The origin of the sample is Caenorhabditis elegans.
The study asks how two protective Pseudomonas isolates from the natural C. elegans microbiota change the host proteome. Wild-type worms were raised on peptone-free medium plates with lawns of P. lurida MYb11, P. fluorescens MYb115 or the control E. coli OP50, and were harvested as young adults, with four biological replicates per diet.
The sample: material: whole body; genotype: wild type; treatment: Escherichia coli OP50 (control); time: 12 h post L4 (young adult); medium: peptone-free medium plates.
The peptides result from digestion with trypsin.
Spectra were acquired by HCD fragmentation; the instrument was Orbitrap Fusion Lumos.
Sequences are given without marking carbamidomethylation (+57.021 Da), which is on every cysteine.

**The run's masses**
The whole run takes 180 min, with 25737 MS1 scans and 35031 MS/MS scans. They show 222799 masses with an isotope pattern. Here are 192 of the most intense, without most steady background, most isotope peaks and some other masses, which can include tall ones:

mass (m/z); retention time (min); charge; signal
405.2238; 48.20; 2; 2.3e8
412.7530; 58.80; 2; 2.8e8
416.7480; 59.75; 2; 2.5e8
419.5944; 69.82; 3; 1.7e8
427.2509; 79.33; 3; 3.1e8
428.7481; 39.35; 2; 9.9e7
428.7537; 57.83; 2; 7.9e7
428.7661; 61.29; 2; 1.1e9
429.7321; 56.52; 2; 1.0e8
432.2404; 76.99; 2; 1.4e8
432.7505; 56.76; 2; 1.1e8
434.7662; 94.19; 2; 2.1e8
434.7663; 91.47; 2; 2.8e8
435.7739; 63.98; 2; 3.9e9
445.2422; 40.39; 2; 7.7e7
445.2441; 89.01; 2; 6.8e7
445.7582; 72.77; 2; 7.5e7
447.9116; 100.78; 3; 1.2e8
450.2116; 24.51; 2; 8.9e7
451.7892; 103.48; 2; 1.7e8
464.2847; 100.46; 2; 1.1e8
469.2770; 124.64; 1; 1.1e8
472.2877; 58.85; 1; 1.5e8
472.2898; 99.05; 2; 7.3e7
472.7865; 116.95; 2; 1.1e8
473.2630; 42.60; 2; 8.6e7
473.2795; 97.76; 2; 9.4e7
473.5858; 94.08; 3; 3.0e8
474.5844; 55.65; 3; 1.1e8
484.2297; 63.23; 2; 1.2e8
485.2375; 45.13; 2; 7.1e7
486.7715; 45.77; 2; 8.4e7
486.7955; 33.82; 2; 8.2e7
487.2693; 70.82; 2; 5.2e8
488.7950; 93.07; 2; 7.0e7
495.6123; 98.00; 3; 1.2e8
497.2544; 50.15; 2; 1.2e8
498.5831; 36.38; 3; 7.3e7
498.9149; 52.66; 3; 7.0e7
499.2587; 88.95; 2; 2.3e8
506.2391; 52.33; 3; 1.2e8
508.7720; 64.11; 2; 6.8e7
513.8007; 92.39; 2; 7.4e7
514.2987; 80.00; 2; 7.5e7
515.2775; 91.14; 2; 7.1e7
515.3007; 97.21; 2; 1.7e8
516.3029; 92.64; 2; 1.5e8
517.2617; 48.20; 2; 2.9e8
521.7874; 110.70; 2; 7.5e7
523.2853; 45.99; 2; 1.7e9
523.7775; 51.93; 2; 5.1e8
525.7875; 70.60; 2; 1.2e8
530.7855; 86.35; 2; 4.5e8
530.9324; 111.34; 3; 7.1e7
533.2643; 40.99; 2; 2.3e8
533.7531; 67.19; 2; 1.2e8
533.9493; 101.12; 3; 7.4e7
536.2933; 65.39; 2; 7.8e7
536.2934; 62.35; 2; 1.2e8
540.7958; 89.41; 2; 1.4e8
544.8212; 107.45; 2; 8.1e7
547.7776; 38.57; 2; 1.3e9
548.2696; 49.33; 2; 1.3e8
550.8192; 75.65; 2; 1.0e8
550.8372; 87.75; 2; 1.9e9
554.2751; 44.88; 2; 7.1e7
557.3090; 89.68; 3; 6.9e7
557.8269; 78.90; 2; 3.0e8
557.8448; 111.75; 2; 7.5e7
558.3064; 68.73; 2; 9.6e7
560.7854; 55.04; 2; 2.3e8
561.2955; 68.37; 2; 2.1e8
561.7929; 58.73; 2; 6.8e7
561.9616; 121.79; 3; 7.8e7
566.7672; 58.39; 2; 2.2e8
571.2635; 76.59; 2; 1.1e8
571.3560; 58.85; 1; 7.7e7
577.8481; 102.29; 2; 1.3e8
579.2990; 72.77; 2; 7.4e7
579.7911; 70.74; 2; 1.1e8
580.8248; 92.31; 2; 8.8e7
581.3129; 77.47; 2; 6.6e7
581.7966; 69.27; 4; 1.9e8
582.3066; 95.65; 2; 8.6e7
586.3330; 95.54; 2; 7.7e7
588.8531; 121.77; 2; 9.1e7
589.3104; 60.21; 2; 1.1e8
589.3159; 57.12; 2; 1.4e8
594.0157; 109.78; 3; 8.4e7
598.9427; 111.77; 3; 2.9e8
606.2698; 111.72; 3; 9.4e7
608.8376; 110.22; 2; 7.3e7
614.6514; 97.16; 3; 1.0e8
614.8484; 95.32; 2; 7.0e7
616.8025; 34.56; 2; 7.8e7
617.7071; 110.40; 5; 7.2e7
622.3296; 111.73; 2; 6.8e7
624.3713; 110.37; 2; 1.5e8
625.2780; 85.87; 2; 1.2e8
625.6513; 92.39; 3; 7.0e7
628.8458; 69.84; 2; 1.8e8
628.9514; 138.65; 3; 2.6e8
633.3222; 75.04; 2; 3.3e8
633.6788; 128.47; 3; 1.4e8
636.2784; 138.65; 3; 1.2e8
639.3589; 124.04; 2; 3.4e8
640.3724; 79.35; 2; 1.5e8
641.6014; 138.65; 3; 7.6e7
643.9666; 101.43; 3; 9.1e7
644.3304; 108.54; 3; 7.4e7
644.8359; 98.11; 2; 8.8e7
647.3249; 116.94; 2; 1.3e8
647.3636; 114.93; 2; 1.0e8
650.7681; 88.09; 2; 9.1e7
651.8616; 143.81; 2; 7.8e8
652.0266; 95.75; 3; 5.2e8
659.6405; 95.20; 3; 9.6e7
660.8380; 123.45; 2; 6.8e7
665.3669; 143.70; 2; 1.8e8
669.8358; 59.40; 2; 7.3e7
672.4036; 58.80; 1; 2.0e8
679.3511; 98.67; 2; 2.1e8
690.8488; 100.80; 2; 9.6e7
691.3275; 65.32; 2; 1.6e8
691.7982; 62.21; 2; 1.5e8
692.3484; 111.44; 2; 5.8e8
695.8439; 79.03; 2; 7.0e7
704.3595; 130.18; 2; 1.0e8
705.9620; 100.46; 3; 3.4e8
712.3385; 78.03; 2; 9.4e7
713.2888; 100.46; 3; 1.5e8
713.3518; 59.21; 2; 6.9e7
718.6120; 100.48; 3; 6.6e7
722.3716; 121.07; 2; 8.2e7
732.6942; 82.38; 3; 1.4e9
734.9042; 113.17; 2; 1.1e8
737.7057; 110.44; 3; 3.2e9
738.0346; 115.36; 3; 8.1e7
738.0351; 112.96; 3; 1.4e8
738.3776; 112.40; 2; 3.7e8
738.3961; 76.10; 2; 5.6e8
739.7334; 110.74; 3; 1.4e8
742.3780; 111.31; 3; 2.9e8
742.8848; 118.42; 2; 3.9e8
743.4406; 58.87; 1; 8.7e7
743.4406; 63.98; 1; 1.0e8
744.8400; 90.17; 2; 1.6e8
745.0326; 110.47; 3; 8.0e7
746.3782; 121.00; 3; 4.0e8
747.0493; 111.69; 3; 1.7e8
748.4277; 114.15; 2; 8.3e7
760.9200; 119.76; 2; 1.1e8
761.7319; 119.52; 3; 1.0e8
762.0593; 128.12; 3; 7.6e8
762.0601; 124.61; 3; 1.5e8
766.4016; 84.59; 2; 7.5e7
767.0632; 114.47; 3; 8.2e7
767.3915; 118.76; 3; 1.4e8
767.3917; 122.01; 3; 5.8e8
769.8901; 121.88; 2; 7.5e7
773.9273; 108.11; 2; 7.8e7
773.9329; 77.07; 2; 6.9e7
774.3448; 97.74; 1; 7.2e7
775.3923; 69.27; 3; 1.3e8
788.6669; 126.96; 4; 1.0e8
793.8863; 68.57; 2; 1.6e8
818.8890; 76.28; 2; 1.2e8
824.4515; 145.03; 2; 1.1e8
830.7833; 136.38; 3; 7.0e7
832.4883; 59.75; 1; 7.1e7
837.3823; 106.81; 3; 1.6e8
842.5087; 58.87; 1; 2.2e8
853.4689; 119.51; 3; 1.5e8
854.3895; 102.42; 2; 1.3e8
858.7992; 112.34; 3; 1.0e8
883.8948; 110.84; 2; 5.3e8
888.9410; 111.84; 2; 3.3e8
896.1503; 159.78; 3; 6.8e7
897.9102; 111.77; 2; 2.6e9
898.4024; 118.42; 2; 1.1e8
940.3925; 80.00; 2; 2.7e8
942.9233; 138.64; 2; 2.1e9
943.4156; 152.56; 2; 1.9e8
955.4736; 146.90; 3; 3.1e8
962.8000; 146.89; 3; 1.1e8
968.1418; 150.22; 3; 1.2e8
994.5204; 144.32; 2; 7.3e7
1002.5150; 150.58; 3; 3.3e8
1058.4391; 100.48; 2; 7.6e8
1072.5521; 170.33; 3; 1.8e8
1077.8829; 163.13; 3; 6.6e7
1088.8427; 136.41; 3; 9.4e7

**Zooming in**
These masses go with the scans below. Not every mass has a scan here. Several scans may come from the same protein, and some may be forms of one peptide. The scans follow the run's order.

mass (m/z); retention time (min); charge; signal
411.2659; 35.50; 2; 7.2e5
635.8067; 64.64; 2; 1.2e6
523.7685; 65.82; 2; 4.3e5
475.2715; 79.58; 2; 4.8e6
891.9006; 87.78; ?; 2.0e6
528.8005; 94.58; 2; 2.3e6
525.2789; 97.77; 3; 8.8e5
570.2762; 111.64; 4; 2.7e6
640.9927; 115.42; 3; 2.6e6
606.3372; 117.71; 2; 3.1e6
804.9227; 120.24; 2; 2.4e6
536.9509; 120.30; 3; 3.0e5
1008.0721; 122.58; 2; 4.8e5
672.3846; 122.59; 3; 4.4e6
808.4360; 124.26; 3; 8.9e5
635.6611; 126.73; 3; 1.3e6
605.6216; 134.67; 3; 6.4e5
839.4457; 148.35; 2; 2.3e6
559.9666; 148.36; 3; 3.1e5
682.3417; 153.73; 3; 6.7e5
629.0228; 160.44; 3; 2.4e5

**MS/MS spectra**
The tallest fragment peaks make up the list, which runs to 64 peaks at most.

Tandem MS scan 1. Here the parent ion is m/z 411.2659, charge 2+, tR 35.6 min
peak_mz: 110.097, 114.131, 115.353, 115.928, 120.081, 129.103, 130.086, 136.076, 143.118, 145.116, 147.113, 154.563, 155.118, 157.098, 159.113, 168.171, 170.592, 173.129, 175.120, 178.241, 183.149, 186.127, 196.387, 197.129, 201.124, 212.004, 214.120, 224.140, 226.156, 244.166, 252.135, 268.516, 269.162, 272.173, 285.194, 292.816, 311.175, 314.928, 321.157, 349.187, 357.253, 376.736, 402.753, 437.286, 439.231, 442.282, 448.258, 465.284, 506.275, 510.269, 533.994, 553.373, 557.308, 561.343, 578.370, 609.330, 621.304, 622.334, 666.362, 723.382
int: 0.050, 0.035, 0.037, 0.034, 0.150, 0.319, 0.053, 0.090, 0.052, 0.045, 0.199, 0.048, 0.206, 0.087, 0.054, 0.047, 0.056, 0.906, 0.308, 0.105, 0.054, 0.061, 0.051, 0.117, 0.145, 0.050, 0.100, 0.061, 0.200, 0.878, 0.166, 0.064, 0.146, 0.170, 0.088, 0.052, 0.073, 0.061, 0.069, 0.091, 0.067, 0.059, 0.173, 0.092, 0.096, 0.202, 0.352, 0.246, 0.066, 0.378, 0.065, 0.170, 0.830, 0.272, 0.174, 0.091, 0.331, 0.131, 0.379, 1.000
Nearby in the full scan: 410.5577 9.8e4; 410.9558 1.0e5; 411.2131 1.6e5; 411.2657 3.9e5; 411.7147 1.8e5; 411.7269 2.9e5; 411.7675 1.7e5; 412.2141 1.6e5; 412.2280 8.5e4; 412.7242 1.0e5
Ion assignments: 147.11 (y1), 244.17 (y2), 357.25 (y3), 553.37 (y5), 155.12 (b1), 269.16 (b2), 465.28 (b4), 578.37 (b5), 129.10 (y1-H2O), 130.09 (y1-NH3), 226.16 (y2-H2O), 252.14 (b2-NH3), 349.19 (b3-NH3), 448.26 (b4-NH3), 224.14 (b4-H2O^2), 561.34 (b5-NH3), 437.29 (a4), 402.75 (precursor-NH3^2), 311.18 (NPV internal)
Interpretation: [+26.0157]-KNPVLPK, probability 85%; or other, probability 15%
Source protein: Large ribosomal subunit protein uL4 (rpl-4, O02056)

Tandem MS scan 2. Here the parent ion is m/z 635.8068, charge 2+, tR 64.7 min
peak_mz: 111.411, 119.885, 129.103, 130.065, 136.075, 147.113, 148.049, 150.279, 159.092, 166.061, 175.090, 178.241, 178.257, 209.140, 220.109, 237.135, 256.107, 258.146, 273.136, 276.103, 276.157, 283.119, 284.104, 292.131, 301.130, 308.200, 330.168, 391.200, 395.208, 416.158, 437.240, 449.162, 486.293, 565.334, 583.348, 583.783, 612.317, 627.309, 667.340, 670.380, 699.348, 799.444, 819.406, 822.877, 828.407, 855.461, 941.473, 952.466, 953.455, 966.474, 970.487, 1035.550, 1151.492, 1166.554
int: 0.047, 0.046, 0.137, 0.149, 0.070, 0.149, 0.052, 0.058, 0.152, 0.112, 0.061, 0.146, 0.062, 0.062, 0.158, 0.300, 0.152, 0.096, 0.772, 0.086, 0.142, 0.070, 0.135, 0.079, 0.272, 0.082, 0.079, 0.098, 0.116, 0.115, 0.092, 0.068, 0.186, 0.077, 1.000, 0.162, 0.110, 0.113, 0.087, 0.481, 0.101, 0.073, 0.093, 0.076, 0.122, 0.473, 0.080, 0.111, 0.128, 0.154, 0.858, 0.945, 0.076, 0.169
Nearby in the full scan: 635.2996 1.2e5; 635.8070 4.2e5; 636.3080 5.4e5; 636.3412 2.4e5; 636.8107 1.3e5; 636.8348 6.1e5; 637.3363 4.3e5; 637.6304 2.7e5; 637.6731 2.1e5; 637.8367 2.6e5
Ion assignments: 147.11 (y1), 276.16 (y2), 486.29 (y4), 583.35 (y5), 670.38 (y6), 855.46 (y8), 970.49 (y9), 301.13 (b2), 416.16 (b3), 129.10 (y1-H2O), 258.15 (y2-H2O), 565.33 (y5-H2O), 953.46 (y9-NH3), 283.12 (b2-H2O), 284.10 (b2-NH3), 273.14 (a2), 308.20 (PPI internal), 437.24 (PPIE internal), 159.09 (imm(W))
Interpretation: NWDGQSPPIEK, probability 99%
Source protein: Dihydropyrimidine dehydrogenase [NADP(+)] (dpyd-1, Q18164)

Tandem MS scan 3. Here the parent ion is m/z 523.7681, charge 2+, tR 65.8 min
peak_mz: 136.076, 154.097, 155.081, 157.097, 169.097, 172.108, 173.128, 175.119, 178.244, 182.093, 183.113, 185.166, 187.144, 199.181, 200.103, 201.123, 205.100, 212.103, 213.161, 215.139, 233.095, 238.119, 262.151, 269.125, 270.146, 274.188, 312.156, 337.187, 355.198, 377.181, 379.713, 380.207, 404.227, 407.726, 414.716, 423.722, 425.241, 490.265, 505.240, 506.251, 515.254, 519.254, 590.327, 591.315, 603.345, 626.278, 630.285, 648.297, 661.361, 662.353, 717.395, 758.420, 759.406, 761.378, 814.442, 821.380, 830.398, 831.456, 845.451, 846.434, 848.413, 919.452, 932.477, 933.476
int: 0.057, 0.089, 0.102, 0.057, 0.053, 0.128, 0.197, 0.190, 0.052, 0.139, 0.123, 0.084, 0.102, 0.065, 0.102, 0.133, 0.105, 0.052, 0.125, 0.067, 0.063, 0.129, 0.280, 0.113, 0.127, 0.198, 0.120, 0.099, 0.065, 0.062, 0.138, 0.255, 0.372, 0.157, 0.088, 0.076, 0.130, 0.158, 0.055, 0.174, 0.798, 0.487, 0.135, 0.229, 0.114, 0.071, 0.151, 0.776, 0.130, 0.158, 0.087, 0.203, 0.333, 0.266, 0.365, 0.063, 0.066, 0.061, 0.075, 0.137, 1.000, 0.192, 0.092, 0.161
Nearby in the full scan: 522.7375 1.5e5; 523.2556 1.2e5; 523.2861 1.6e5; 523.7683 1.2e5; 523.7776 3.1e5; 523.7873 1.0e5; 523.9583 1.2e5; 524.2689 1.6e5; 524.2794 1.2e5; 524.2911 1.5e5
Ion assignments: 175.12 (y1), 274.19 (y2), 490.27 (y4), 603.35 (y5), 717.40 (y6), 814.44 (y7), 407.73 (y7^2), 233.10 (b2), 205.10 (a2), 515.25 (precursor-NH3^2)
Interpretation: MTPNITDVR, probability 90%
Source protein: Dihydropyrimidine dehydrogenase [NADP(+)] (dpyd-1, Q18164)

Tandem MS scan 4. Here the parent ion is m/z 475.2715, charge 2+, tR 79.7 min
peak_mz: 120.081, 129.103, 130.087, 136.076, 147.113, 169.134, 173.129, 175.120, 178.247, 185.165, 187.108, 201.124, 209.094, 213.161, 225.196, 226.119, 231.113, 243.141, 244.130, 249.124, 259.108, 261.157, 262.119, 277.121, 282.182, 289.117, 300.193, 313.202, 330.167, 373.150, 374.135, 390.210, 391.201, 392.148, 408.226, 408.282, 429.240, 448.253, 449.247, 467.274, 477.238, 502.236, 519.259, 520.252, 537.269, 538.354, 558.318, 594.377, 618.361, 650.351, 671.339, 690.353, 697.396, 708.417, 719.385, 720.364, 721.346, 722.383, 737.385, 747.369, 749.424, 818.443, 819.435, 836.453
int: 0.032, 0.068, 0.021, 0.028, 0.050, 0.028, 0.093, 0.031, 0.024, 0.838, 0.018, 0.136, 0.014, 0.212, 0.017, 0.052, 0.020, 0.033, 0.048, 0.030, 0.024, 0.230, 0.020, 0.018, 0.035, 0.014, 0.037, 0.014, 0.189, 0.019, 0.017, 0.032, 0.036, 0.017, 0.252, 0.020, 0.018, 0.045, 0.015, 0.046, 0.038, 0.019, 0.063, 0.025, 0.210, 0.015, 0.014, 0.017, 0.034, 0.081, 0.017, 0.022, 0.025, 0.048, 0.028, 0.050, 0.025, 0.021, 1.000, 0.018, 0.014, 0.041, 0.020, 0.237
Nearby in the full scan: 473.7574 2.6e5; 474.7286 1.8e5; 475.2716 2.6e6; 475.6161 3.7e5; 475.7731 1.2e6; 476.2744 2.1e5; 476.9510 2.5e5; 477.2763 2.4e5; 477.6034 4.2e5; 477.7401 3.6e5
Ion assignments: 147.11 (y1), 261.16 (y2), 408.23 (y3), 537.27 (y4), 650.35 (y5), 737.39 (y6), 836.45 (y7), 213.16 (b2), 300.19 (b3), 129.10 (y1-H2O), 130.09 (y1-NH3), 244.13 (y2-NH3), 391.20 (y3-NH3), 519.26 (y4-H2O), 720.36 (y6-NH3), 818.44 (y7-H2O), 819.44 (y7-NH3), 282.18 (b3-H2O), 185.17 (a2), 173.13 (SI-CO internal), 187.11 (VS internal), 201.12 (SI internal), 249.12 (EF-CO internal), 259.11 (EF-H2O internal), 262.12 (FN internal), 277.12 (EF internal), 330.17 (SIE internal), 477.24 (SIEF internal), 120.08 (imm(F))
Interpretation: IVSIEFNK, probability 99%
Source protein: Dihydropyrimidine dehydrogenase [NADP(+)] (dpyd-1, Q18164)

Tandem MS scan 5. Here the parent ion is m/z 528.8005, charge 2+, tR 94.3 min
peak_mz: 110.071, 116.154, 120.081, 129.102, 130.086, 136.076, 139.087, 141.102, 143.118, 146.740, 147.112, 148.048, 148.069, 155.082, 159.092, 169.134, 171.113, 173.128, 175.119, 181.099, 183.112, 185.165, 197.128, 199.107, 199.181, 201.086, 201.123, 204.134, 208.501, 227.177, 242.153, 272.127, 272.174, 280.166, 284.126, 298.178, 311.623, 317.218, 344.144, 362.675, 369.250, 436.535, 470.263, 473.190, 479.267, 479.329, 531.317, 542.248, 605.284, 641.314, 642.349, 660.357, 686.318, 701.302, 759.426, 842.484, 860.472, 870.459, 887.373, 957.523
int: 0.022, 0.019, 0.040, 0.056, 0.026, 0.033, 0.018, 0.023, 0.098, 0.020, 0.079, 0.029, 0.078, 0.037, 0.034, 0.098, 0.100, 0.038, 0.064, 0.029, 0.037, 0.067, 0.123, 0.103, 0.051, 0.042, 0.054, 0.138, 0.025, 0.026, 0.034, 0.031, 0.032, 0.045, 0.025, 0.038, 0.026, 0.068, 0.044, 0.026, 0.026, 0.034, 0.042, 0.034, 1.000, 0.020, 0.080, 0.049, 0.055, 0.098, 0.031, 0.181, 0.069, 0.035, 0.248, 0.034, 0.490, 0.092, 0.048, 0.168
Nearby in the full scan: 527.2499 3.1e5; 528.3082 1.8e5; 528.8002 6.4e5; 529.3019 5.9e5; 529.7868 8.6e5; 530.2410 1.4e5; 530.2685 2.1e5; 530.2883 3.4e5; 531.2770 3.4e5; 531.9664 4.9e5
Ion assignments: 147.11 (y1), 204.13 (y2), 317.22 (y3), 531.32 (y5), 660.36 (y6), 759.43 (y7), 860.47 (y8), 957.52 (y9), 479.27 (y9^2), 197.13 (b2), 298.18 (b3), 641.31 (b6), 129.10 (y1-H2O), 130.09 (y1-NH3), 642.35 (y6-H2O), 470.26 (y9-H2O^2), 280.17 (b3-H2O), 169.13 (a2), 143.12 (IG-CO internal), 171.11 (IG internal), 173.13 (TV-CO internal), 181.10 (PT-H2O internal), 183.11 (TV-H2O internal), 199.11 (PT internal), 201.12 (TV internal), 344.14 (VED internal), 542.25 (PTVED internal)
Interpretation: VPTVEDVIGK, probability 99%
Source protein: Dihydropyrimidine dehydrogenase [NADP(+)] (dpyd-1, Q18164)

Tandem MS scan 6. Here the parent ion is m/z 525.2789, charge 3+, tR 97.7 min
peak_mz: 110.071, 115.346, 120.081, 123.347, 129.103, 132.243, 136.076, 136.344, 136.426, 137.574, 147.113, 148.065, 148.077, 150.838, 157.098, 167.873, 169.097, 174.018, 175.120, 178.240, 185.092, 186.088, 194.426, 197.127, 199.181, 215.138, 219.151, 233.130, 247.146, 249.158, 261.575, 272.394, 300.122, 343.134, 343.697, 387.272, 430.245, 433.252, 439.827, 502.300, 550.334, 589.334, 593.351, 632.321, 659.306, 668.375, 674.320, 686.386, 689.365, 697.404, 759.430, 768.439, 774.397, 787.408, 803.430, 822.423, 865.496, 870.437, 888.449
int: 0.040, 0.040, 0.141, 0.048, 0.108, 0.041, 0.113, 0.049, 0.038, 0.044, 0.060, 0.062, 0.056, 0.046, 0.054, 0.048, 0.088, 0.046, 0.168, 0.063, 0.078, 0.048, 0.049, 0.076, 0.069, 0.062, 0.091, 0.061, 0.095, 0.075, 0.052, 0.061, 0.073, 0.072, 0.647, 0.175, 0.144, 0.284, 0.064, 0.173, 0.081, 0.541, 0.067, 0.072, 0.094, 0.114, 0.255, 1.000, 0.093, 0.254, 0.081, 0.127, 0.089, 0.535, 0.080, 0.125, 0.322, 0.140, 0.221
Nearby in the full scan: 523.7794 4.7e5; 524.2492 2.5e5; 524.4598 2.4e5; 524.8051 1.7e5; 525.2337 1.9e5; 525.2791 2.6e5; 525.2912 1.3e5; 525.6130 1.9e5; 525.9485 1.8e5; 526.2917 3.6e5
Ion assignments: 175.12 (y1), 387.27 (y3), 502.30 (y4), 589.33 (y5), 686.39 (y6), 343.70 (y6^2), 430.25 (b4), 674.32 (b6), 787.41 (b7), 888.45 (b8), 668.38 (y6-H2O), 870.44 (b8-H2O), 157.10 (PS-CO internal), 185.09 (PS internal), 215.14 (LT internal), 300.12 (PSD internal), 659.31 (PGFDEL internal), 120.08 (imm(F))
Interpretation: KPGFDELTPSDIVR, probability 99%
Source protein: DM2 domain-containing protein (CELE_T24G10.2, Q22749)

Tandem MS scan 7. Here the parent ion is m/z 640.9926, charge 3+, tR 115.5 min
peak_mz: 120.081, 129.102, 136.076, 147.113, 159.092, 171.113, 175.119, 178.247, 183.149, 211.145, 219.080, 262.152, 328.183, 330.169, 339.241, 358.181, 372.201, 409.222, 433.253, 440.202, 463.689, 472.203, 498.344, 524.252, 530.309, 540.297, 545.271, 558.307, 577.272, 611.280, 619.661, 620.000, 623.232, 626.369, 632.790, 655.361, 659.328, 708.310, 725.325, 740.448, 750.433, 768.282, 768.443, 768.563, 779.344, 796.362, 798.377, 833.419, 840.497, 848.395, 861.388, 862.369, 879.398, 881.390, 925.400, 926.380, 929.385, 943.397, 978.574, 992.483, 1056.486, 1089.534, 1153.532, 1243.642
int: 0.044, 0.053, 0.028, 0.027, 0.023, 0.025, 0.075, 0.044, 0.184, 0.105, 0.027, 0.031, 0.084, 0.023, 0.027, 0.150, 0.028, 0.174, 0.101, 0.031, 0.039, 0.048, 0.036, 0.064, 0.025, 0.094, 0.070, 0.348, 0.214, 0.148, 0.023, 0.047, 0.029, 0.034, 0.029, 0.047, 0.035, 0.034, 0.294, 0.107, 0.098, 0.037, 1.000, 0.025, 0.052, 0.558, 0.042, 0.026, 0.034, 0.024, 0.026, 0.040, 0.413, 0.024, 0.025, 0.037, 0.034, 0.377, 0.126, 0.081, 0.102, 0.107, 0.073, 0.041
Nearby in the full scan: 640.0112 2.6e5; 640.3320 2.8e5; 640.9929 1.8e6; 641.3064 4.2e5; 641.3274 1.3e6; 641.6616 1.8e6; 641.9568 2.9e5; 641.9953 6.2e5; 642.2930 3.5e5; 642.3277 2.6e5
Ion assignments: 175.12 (y1), 262.15 (y2), 409.22 (y3), 524.25 (y4), 611.28 (y5), 725.33 (y6), 796.36 (y7), 943.40 (y8), 472.20 (y8^2), 1056.49 (y9), 1153.53 (y10), 577.27 (y10^2), 372.20 (b3), 558.31 (b5), 655.36 (b6), 328.18 (b6^2), 768.44 (b7), 433.25 (b8^2), 978.57 (b9), 779.34 (y7-NH3), 879.40 (y8-CH4SO), 926.38 (y8-NH3), 440.20 (y8-CH4SO^2), 463.69 (y8-NH3^2), 992.48 (y9-CH4SO), 1089.53 (y10-CH4SO), 545.27 (y10-CH4SO^2), 540.30 (b5-H2O), 750.43 (b7-H2O), 530.31 (a5), 740.45 (a7), 619.66 (precursor-CH4SO^3), 183.15 (PL-CO internal), 211.15 (PL internal), 219.08 (M[+15.9949]A internal), 358.18 (PIM[+15.9949] internal), 120.08 (imm(F)), 159.09 (imm(W)), 620.00 (precursor-CH4SO^3 iso1)
Interpretation: KGWSVPLPIM[+15.9949]ANSDFSR, probability 99%
Source protein: Large ribosomal subunit protein uL4 (rpl-4, O02056)

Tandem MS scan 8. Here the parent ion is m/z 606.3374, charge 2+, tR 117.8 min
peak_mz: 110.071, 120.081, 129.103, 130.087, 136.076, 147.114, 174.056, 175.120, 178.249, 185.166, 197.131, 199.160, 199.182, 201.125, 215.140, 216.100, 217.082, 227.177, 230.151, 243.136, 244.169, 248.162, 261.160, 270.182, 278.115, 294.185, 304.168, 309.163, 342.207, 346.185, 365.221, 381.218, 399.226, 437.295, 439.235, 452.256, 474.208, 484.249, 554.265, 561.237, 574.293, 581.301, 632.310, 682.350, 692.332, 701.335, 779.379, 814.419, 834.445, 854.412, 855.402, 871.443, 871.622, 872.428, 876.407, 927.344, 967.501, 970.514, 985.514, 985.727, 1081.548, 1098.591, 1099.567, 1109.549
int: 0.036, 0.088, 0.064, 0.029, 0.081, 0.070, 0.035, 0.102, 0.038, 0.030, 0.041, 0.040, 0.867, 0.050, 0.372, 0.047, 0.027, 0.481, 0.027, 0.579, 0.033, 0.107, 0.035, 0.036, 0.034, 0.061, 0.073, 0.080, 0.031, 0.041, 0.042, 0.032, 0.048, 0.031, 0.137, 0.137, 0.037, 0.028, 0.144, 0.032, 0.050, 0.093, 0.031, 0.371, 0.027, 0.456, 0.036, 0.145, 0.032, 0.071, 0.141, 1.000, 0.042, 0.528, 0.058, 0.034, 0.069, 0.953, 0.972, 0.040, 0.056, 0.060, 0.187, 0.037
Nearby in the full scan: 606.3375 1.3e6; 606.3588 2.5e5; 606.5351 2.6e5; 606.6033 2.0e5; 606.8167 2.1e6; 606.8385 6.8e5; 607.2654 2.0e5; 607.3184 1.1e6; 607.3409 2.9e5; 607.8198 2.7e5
Ion assignments: 147.11 (y1), 294.19 (y2), 365.22 (y3), 452.26 (y4), 581.30 (y5), 682.35 (y6), 872.43 (y7), 985.51 (y8), 1098.59 (y9), 227.18 (b2), 129.10 (y1-H2O), 130.09 (y1-NH3), 854.41 (y7-H2O), 855.40 (y7-NH3), 967.50 (y8-H2O), 484.25 (y8-H2O^2), 1081.55 (y9-NH3), 199.18 (a2), 304.17 (IW[+3.9949] internal), 120.08 (imm(F))
Interpretation: LIIW[+3.9949]TESAFK, probability 90%
Source protein: Large ribosomal subunit protein uL4 (rpl-4, O02056)

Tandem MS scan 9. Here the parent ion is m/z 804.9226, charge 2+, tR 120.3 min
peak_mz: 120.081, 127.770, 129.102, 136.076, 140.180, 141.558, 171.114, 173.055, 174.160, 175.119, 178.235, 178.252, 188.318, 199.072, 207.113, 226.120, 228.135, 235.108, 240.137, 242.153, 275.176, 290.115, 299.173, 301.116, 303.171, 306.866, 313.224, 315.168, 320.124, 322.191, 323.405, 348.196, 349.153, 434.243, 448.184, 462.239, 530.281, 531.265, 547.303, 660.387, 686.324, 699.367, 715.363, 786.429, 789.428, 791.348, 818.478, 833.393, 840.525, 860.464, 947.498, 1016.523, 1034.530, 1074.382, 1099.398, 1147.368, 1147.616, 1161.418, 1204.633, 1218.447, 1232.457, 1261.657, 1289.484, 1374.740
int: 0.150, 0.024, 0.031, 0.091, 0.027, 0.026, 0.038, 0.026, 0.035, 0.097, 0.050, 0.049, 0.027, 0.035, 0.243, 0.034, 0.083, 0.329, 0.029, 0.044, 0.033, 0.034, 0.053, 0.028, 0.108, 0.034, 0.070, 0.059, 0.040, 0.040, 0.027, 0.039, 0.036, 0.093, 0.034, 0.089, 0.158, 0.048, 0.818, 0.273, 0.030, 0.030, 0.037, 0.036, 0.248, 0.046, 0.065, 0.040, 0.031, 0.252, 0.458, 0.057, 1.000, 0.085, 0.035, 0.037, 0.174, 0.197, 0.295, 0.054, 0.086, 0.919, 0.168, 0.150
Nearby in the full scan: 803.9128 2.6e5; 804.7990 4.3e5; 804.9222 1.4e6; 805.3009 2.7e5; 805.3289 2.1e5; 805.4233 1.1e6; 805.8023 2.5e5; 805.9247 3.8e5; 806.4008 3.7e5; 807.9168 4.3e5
Ion assignments: 175.12 (y1), 322.19 (y2), 547.30 (y4), 660.39 (y5), 789.43 (y6), 860.46 (y7), 947.50 (y8), 1034.53 (y9), 1147.62 (y10), 1204.63 (y11), 1261.66 (y12), 1374.74 (y13), 235.11 (b2), 348.20 (b3), 462.24 (b5), 1016.52 (y9-H2O), 207.11 (a2), 434.24 (a5), 171.11 (IG internal), 226.12 (PQ internal), 228.14 (IGG internal), 315.17 (GGLS internal), 120.08 (imm(F)), 136.08 (imm(Y))
Interpretation: AYIGGLSSAEIPQFR, probability 99%
Source protein: Dihydropyrimidine dehydrogenase [NADP(+)] (dpyd-1, Q18164)

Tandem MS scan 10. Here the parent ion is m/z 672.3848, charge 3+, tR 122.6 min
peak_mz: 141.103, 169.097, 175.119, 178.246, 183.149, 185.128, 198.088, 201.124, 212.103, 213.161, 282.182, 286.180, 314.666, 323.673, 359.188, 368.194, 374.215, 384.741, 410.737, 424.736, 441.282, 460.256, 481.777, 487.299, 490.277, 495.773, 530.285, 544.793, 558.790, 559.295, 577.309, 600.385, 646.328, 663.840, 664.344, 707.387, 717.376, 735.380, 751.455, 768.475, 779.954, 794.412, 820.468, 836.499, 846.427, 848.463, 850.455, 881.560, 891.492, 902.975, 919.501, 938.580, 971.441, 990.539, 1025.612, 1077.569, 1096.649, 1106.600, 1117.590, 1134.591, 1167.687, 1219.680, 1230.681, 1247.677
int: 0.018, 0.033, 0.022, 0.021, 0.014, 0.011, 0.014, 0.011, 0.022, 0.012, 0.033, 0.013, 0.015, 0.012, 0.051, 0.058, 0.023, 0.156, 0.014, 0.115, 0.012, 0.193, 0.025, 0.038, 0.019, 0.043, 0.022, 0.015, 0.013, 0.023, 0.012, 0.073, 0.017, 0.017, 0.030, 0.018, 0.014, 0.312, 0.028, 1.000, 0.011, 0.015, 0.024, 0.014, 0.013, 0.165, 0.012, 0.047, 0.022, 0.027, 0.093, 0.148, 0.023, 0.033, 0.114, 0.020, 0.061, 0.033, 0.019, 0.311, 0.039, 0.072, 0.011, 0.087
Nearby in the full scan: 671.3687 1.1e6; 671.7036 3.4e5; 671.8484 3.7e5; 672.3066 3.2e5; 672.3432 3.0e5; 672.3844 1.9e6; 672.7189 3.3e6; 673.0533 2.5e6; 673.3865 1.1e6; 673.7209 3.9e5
Ion assignments: 175.12 (y1), 374.22 (y3), 487.30 (y4), 600.39 (y5), 768.48 (y7), 384.74 (y7^2), 881.56 (y8), 441.28 (y8^2), 938.58 (y9), 1025.61 (y10), 1096.65 (y11), 1167.69 (y12), 490.28 (b4), 577.31 (b5), 664.34 (b6), 735.38 (b7), 368.19 (b7^2), 848.46 (b8), 424.74 (b8^2), 919.50 (b9), 460.26 (b9^2), 990.54 (b10), 495.77 (b10^2), 1077.57 (b11), 1134.59 (b12), 1247.68 (b13), 559.30 (b5-H2O), 646.33 (b6-H2O), 323.67 (b6-H2O^2), 717.38 (b7-H2O), 359.19 (b7-H2O^2), 530.29 (b11-H2O^2), 558.79 (b12-H2O^2), 707.39 (a7), 820.47 (a8), 1106.60 (a12), 1219.68 (a13), 141.10 (PA-CO internal), 169.10 (PA internal), 185.13 (AI internal), 282.18 (IPA internal)
Interpretation: RYAVSSAIAASGIPALLQAR, probability 99%
Source protein: Large ribosomal subunit protein uL4 (rpl-4, O02056)

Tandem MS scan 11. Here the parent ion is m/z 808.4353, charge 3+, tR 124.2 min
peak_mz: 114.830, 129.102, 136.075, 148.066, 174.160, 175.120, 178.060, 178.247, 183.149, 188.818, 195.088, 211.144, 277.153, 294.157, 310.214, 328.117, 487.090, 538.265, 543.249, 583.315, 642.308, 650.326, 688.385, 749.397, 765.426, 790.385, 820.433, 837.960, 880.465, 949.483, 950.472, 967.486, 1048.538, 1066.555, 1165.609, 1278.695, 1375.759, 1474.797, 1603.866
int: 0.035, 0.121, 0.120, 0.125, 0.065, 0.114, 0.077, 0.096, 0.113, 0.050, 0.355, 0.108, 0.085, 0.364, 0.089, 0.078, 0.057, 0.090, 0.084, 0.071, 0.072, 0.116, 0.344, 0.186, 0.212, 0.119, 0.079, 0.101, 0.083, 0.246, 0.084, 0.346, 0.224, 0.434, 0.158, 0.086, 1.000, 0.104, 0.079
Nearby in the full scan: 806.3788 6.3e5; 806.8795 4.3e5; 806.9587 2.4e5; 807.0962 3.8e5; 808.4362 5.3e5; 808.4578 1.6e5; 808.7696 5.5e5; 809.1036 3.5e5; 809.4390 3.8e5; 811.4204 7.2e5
Ion assignments: 175.12 (y1), 538.27 (y4), 765.43 (y6), 880.47 (y7), 967.49 (y8), 1066.56 (y9), 1165.61 (y10), 583.32 (y10^2), 1278.70 (y11), 1375.76 (y12), 688.39 (y12^2), 1603.87 (y14), 837.96 (y15^2), 195.09 (b2), 294.16 (b3), 650.33 (b6), 749.40 (b7), 820.43 (b8), 949.48 (b9), 1048.54 (b10), 950.47 (y8-NH3), 183.15 (PL-CO internal), 211.14 (PL internal), 310.21 (VPL internal)
Interpretation: GHVIDQVAEVPLVVSDKVESFR, probability 99%
Source protein: Large ribosomal subunit protein uL4 (rpl-4, O02056)

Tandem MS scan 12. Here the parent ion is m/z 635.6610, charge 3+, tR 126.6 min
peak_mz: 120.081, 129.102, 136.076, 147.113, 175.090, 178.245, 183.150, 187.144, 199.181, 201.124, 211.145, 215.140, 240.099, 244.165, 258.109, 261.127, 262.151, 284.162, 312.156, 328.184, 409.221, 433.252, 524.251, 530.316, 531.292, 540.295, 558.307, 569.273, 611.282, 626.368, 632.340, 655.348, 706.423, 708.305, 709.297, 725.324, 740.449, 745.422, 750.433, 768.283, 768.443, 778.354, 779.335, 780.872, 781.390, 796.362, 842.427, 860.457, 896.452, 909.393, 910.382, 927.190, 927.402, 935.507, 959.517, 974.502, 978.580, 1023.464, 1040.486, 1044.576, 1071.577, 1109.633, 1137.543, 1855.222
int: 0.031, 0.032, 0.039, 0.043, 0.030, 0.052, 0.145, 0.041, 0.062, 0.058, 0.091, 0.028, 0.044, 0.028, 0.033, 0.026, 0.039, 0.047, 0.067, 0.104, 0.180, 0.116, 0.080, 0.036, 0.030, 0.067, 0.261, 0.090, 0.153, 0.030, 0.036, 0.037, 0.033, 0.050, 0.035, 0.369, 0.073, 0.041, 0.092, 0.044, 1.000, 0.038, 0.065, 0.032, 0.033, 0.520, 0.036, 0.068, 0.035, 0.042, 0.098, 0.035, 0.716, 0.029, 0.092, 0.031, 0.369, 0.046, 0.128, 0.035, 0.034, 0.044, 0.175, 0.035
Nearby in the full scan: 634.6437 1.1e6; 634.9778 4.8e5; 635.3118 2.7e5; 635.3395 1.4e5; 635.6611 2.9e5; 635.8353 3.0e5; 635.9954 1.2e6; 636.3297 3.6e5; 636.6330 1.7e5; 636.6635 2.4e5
Against scan 7, this peptide measures about 15.99 Da lighter. Shared peaks include that scan's b8^2, b9, y2, y3, y4, y5, y6 and y7. Shifted by that mass, divided by the ion's charge: scan 7's y8 to 927.40, y9 to 1040.49, y10 to 1137.54, y10^2 to 569.27.
Ion assignments: 262.15 (y2), 409.22 (y3), 524.25 (y4), 611.28 (y5), 725.32 (y6), 796.36 (y7), 927.40 (y8), 1040.49 (y9), 1137.54 (y10), 569.27 (y10^2), 558.31 (b5), 328.18 (b6^2), 768.44 (b7), 433.25 (b8^2), 978.58 (b9), 1109.63 (b10), 708.31 (y6-NH3), 778.35 (y7-H2O), 779.34 (y7-NH3), 909.39 (y8-H2O), 910.38 (y8-NH3), 1023.46 (y9-NH3), 540.30 (b5-H2O), 750.43 (b7-H2O), 740.45 (a7), 183.15 (PL-CO internal), 211.15 (PL internal), 284.16 (SVP internal), 120.08 (imm(F))
Interpretation: KGWSVPLPIMANSDFSR, probability 99%
Source protein: Large ribosomal subunit protein uL4 (rpl-4, O02056)

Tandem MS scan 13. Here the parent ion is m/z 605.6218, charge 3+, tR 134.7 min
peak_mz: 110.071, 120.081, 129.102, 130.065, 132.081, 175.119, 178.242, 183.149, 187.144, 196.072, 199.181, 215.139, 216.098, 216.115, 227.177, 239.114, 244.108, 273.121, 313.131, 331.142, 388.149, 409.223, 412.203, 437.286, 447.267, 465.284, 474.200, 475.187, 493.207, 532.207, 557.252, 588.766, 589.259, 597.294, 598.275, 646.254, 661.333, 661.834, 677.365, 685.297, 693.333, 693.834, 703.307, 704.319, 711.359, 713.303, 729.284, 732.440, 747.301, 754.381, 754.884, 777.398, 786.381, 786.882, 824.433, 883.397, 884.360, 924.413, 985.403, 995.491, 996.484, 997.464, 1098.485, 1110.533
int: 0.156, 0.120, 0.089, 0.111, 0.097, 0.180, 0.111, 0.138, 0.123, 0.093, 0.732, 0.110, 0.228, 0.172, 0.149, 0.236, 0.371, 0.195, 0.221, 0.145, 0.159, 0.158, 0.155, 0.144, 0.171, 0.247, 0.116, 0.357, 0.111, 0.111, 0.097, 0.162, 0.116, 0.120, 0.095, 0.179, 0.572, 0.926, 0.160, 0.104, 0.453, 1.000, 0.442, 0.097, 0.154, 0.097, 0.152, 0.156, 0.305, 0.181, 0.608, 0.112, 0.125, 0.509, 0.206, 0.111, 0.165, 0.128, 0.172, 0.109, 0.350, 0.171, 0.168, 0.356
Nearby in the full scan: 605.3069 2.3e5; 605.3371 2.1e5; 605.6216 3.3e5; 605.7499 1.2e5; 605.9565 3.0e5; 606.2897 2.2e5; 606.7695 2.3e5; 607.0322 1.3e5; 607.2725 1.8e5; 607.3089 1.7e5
Ion assignments: 175.12 (y1), 409.22 (y3), 747.30 (y6), 693.33 (y12^2), 786.38 (y14^2), 244.11 (b2), 331.14 (b3), 729.28 (y6-H2O), 661.33 (y12-CH4SO^2), 754.38 (y14-CH4SO^2), 313.13 (b3-H2O), 412.20 (b4-H2O), 216.12 (a2), 120.08 (imm(F)), 661.83 (y12-CH4SO^2 iso1)
Interpretation: GWSVPLPIM[+15.9949]ANSDFSR with a sodium ion in place of a proton (+21.982 Da) (unlocalised), probability 40%; or other, probability 60%
Source protein: Large ribosomal subunit protein uL4 (rpl-4, O02056), if the peptide is right

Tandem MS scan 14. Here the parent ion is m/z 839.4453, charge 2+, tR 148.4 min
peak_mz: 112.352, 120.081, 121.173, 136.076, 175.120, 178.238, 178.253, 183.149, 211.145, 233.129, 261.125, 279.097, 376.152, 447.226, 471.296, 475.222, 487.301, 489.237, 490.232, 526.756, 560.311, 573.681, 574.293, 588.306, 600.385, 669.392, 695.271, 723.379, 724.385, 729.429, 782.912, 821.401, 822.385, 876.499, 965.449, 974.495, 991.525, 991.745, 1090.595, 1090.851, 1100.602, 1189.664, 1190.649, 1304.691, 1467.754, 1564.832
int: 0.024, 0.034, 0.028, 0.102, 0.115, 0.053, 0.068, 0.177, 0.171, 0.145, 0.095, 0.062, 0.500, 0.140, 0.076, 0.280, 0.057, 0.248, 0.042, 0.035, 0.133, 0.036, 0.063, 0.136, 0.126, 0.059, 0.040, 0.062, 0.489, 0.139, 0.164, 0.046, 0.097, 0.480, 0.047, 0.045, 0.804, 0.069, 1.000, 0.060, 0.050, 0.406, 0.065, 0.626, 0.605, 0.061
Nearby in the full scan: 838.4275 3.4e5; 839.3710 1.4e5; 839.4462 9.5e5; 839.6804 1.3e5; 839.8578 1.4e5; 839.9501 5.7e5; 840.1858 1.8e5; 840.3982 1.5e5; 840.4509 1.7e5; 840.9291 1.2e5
Ion assignments: 175.12 (y1), 487.30 (y4), 600.39 (y5), 729.43 (y6), 876.50 (y7), 991.53 (y8), 1090.60 (y9), 1189.66 (y10), 1304.69 (y11), 1467.75 (y12), 782.91 (y13^2), 211.15 (b2), 489.24 (b4), 588.31 (b5), 974.50 (y8-NH3), 183.15 (a2), 560.31 (a5), 233.13 (PY-CO internal), 261.13 (PY internal), 279.10 (YD internal), 376.15 (PYD internal), 475.22 (PYDV internal), 574.29 (PYDVV internal), 120.08 (imm(F)), 136.08 (imm(Y))
Interpretation: LPYDVVDFEIQLAR, probability 99%
Source protein: Dihydropyrimidine dehydrogenase [NADP(+)] (dpyd-1, Q18164)

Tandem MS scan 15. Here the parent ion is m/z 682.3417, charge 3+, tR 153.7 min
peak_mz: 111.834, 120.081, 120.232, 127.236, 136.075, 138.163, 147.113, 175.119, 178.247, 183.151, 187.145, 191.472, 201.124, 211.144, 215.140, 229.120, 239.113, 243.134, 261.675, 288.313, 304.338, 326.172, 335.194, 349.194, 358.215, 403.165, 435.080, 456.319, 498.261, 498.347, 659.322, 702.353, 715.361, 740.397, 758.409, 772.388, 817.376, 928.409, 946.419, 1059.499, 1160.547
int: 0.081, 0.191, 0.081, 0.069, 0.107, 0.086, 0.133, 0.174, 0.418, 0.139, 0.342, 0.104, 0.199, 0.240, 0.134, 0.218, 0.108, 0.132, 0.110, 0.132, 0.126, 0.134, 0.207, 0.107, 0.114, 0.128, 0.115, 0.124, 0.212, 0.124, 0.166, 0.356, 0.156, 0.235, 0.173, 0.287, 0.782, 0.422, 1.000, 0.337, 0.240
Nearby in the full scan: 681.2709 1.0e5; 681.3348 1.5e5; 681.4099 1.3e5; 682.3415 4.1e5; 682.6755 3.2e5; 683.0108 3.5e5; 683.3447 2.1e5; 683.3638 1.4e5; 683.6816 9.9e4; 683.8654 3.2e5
Ion assignments: 147.11 (y1), 335.19 (y3), 498.26 (y4), 702.35 (y6), 817.38 (y7), 946.42 (y8), 1059.50 (y9), 1160.55 (y10), 229.12 (b2), 326.17 (b3), 715.36 (b6), 772.39 (b7), 928.41 (y8-H2O), 201.12 (a2), 183.15 (PL-CO internal), 187.15 (LT-CO internal), 211.14 (PL internal), 215.14 (LT internal), 243.13 (IE internal), 358.22 (PLF internal), 120.08 (imm(F)), 136.08 (imm(Y))
Interpretation: IDPLFEGLTIEN[+0.9840]GFYTSK, probability 99%
Source protein: Dihydropyrimidine dehydrogenase [NADP(+)] (dpyd-1, Q18164)

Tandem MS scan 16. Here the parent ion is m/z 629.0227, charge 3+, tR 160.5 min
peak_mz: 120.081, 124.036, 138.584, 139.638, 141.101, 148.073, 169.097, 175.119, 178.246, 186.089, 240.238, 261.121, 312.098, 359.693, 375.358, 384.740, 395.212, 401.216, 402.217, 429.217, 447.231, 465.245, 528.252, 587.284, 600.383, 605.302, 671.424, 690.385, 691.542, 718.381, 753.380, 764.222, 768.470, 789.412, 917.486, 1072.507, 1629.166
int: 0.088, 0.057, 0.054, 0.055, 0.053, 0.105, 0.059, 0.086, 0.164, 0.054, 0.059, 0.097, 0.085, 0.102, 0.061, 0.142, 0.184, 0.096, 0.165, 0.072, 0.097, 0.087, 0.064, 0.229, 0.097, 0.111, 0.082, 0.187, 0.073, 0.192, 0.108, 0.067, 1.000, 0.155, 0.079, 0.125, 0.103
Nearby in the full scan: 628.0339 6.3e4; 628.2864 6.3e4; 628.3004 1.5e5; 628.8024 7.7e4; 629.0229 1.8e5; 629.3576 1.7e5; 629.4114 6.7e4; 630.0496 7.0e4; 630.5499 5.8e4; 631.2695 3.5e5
Compared with scan 10, this peptide measures about 130.09 Da lighter. Shared peaks include that scan's y1, y5, y7 and y7^2. Shifted by that mass: that scan's b5 to 447.23 (b4 here), b7 to 605.30 (b6 here), b8 to 718.38 (b7 here), b9 to 789.41 (b8 here).
Ion assignments: 175.12 (y1), 600.38 (y5), 671.42 (y6), 768.47 (y7), 384.74 (y7^2), 261.12 (b2), 447.23 (b4), 605.30 (b6), 718.38 (b7), 789.41 (b8), 429.22 (b4-H2O), 587.28 (b6-H2O), 690.39 (a7), 141.10 (PA-CO internal), 169.10 (PA internal)
Interpretation: [+26.0157]-YAVSSAIAASGIPALLQAR, probability 80%; or other, probability 20%
Source protein: Large ribosomal subunit protein uL4 (rpl-4, O02056), if the peptide is right

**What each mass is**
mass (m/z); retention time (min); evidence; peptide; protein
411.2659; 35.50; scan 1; [+26.0157]-KNPVLPK; rpl-4
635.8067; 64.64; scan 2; NWDGQSPPIEK; dpyd-1
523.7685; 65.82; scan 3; MTPNITDVR; dpyd-1
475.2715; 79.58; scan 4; IVSIEFNK; dpyd-1
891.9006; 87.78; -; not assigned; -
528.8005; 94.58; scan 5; VPTVEDVIGK; dpyd-1
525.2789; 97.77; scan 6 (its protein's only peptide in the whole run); KPGFDELTPSDIVR; DM2 domain-containing protein (Q22749) (rests on one peptide)
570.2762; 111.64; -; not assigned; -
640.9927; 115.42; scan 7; KGWSVPLPIM[+15.9949]ANSDFSR; rpl-4
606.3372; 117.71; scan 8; LIIW[+3.9949]TESAFK; rpl-4
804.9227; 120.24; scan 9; AYIGGLSSAEIPQFR; dpyd-1
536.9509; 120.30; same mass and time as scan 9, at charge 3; AYIGGLSSAEIPQFR; dpyd-1
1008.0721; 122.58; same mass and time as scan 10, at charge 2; RYAVSSAIAASGIPALLQAR; rpl-4
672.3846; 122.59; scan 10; RYAVSSAIAASGIPALLQAR; rpl-4
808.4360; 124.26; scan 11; GHVIDQVAEVPLVVSDKVESFR; rpl-4
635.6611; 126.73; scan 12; KGWSVPLPIMANSDFSR; rpl-4
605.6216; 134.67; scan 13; GWSVPLPIM[+15.9949]ANSDFSR and a sodium ion in place of a proton (+21.982 Da), position not fixed by the fragments (only a guess); rpl-4, if the peptide is right
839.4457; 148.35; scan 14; LPYDVVDFEIQLAR; dpyd-1
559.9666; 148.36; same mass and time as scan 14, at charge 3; LPYDVVDFEIQLAR; dpyd-1
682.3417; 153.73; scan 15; IDPLFEGLTIEN[+0.9840]GFYTSK; dpyd-1
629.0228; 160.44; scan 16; [+26.0157]-YAVSSAIAASGIPALLQAR (uncertain); rpl-4, if the peptide is right

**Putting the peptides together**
- Scans 1, 7, 8, 10, 11 and 12: 5 peptides of Large ribosomal subunit protein uL4 (rpl-4, O02056). These scans cover residues 120-161, 248-257, 275-291 and 307-313 of its 345 residues. Scans 13 and 16 may belong here too.
- Scans 2, 3, 4, 5, 9, 14 and 15: 7 peptides of Dihydropyrimidine dehydrogenase [NADP(+)] (dpyd-1, Q18164). These scans cover residues 234-262, 303-320, 417-424, 724-732, 862-872 and 929-938 of its 1059 residues.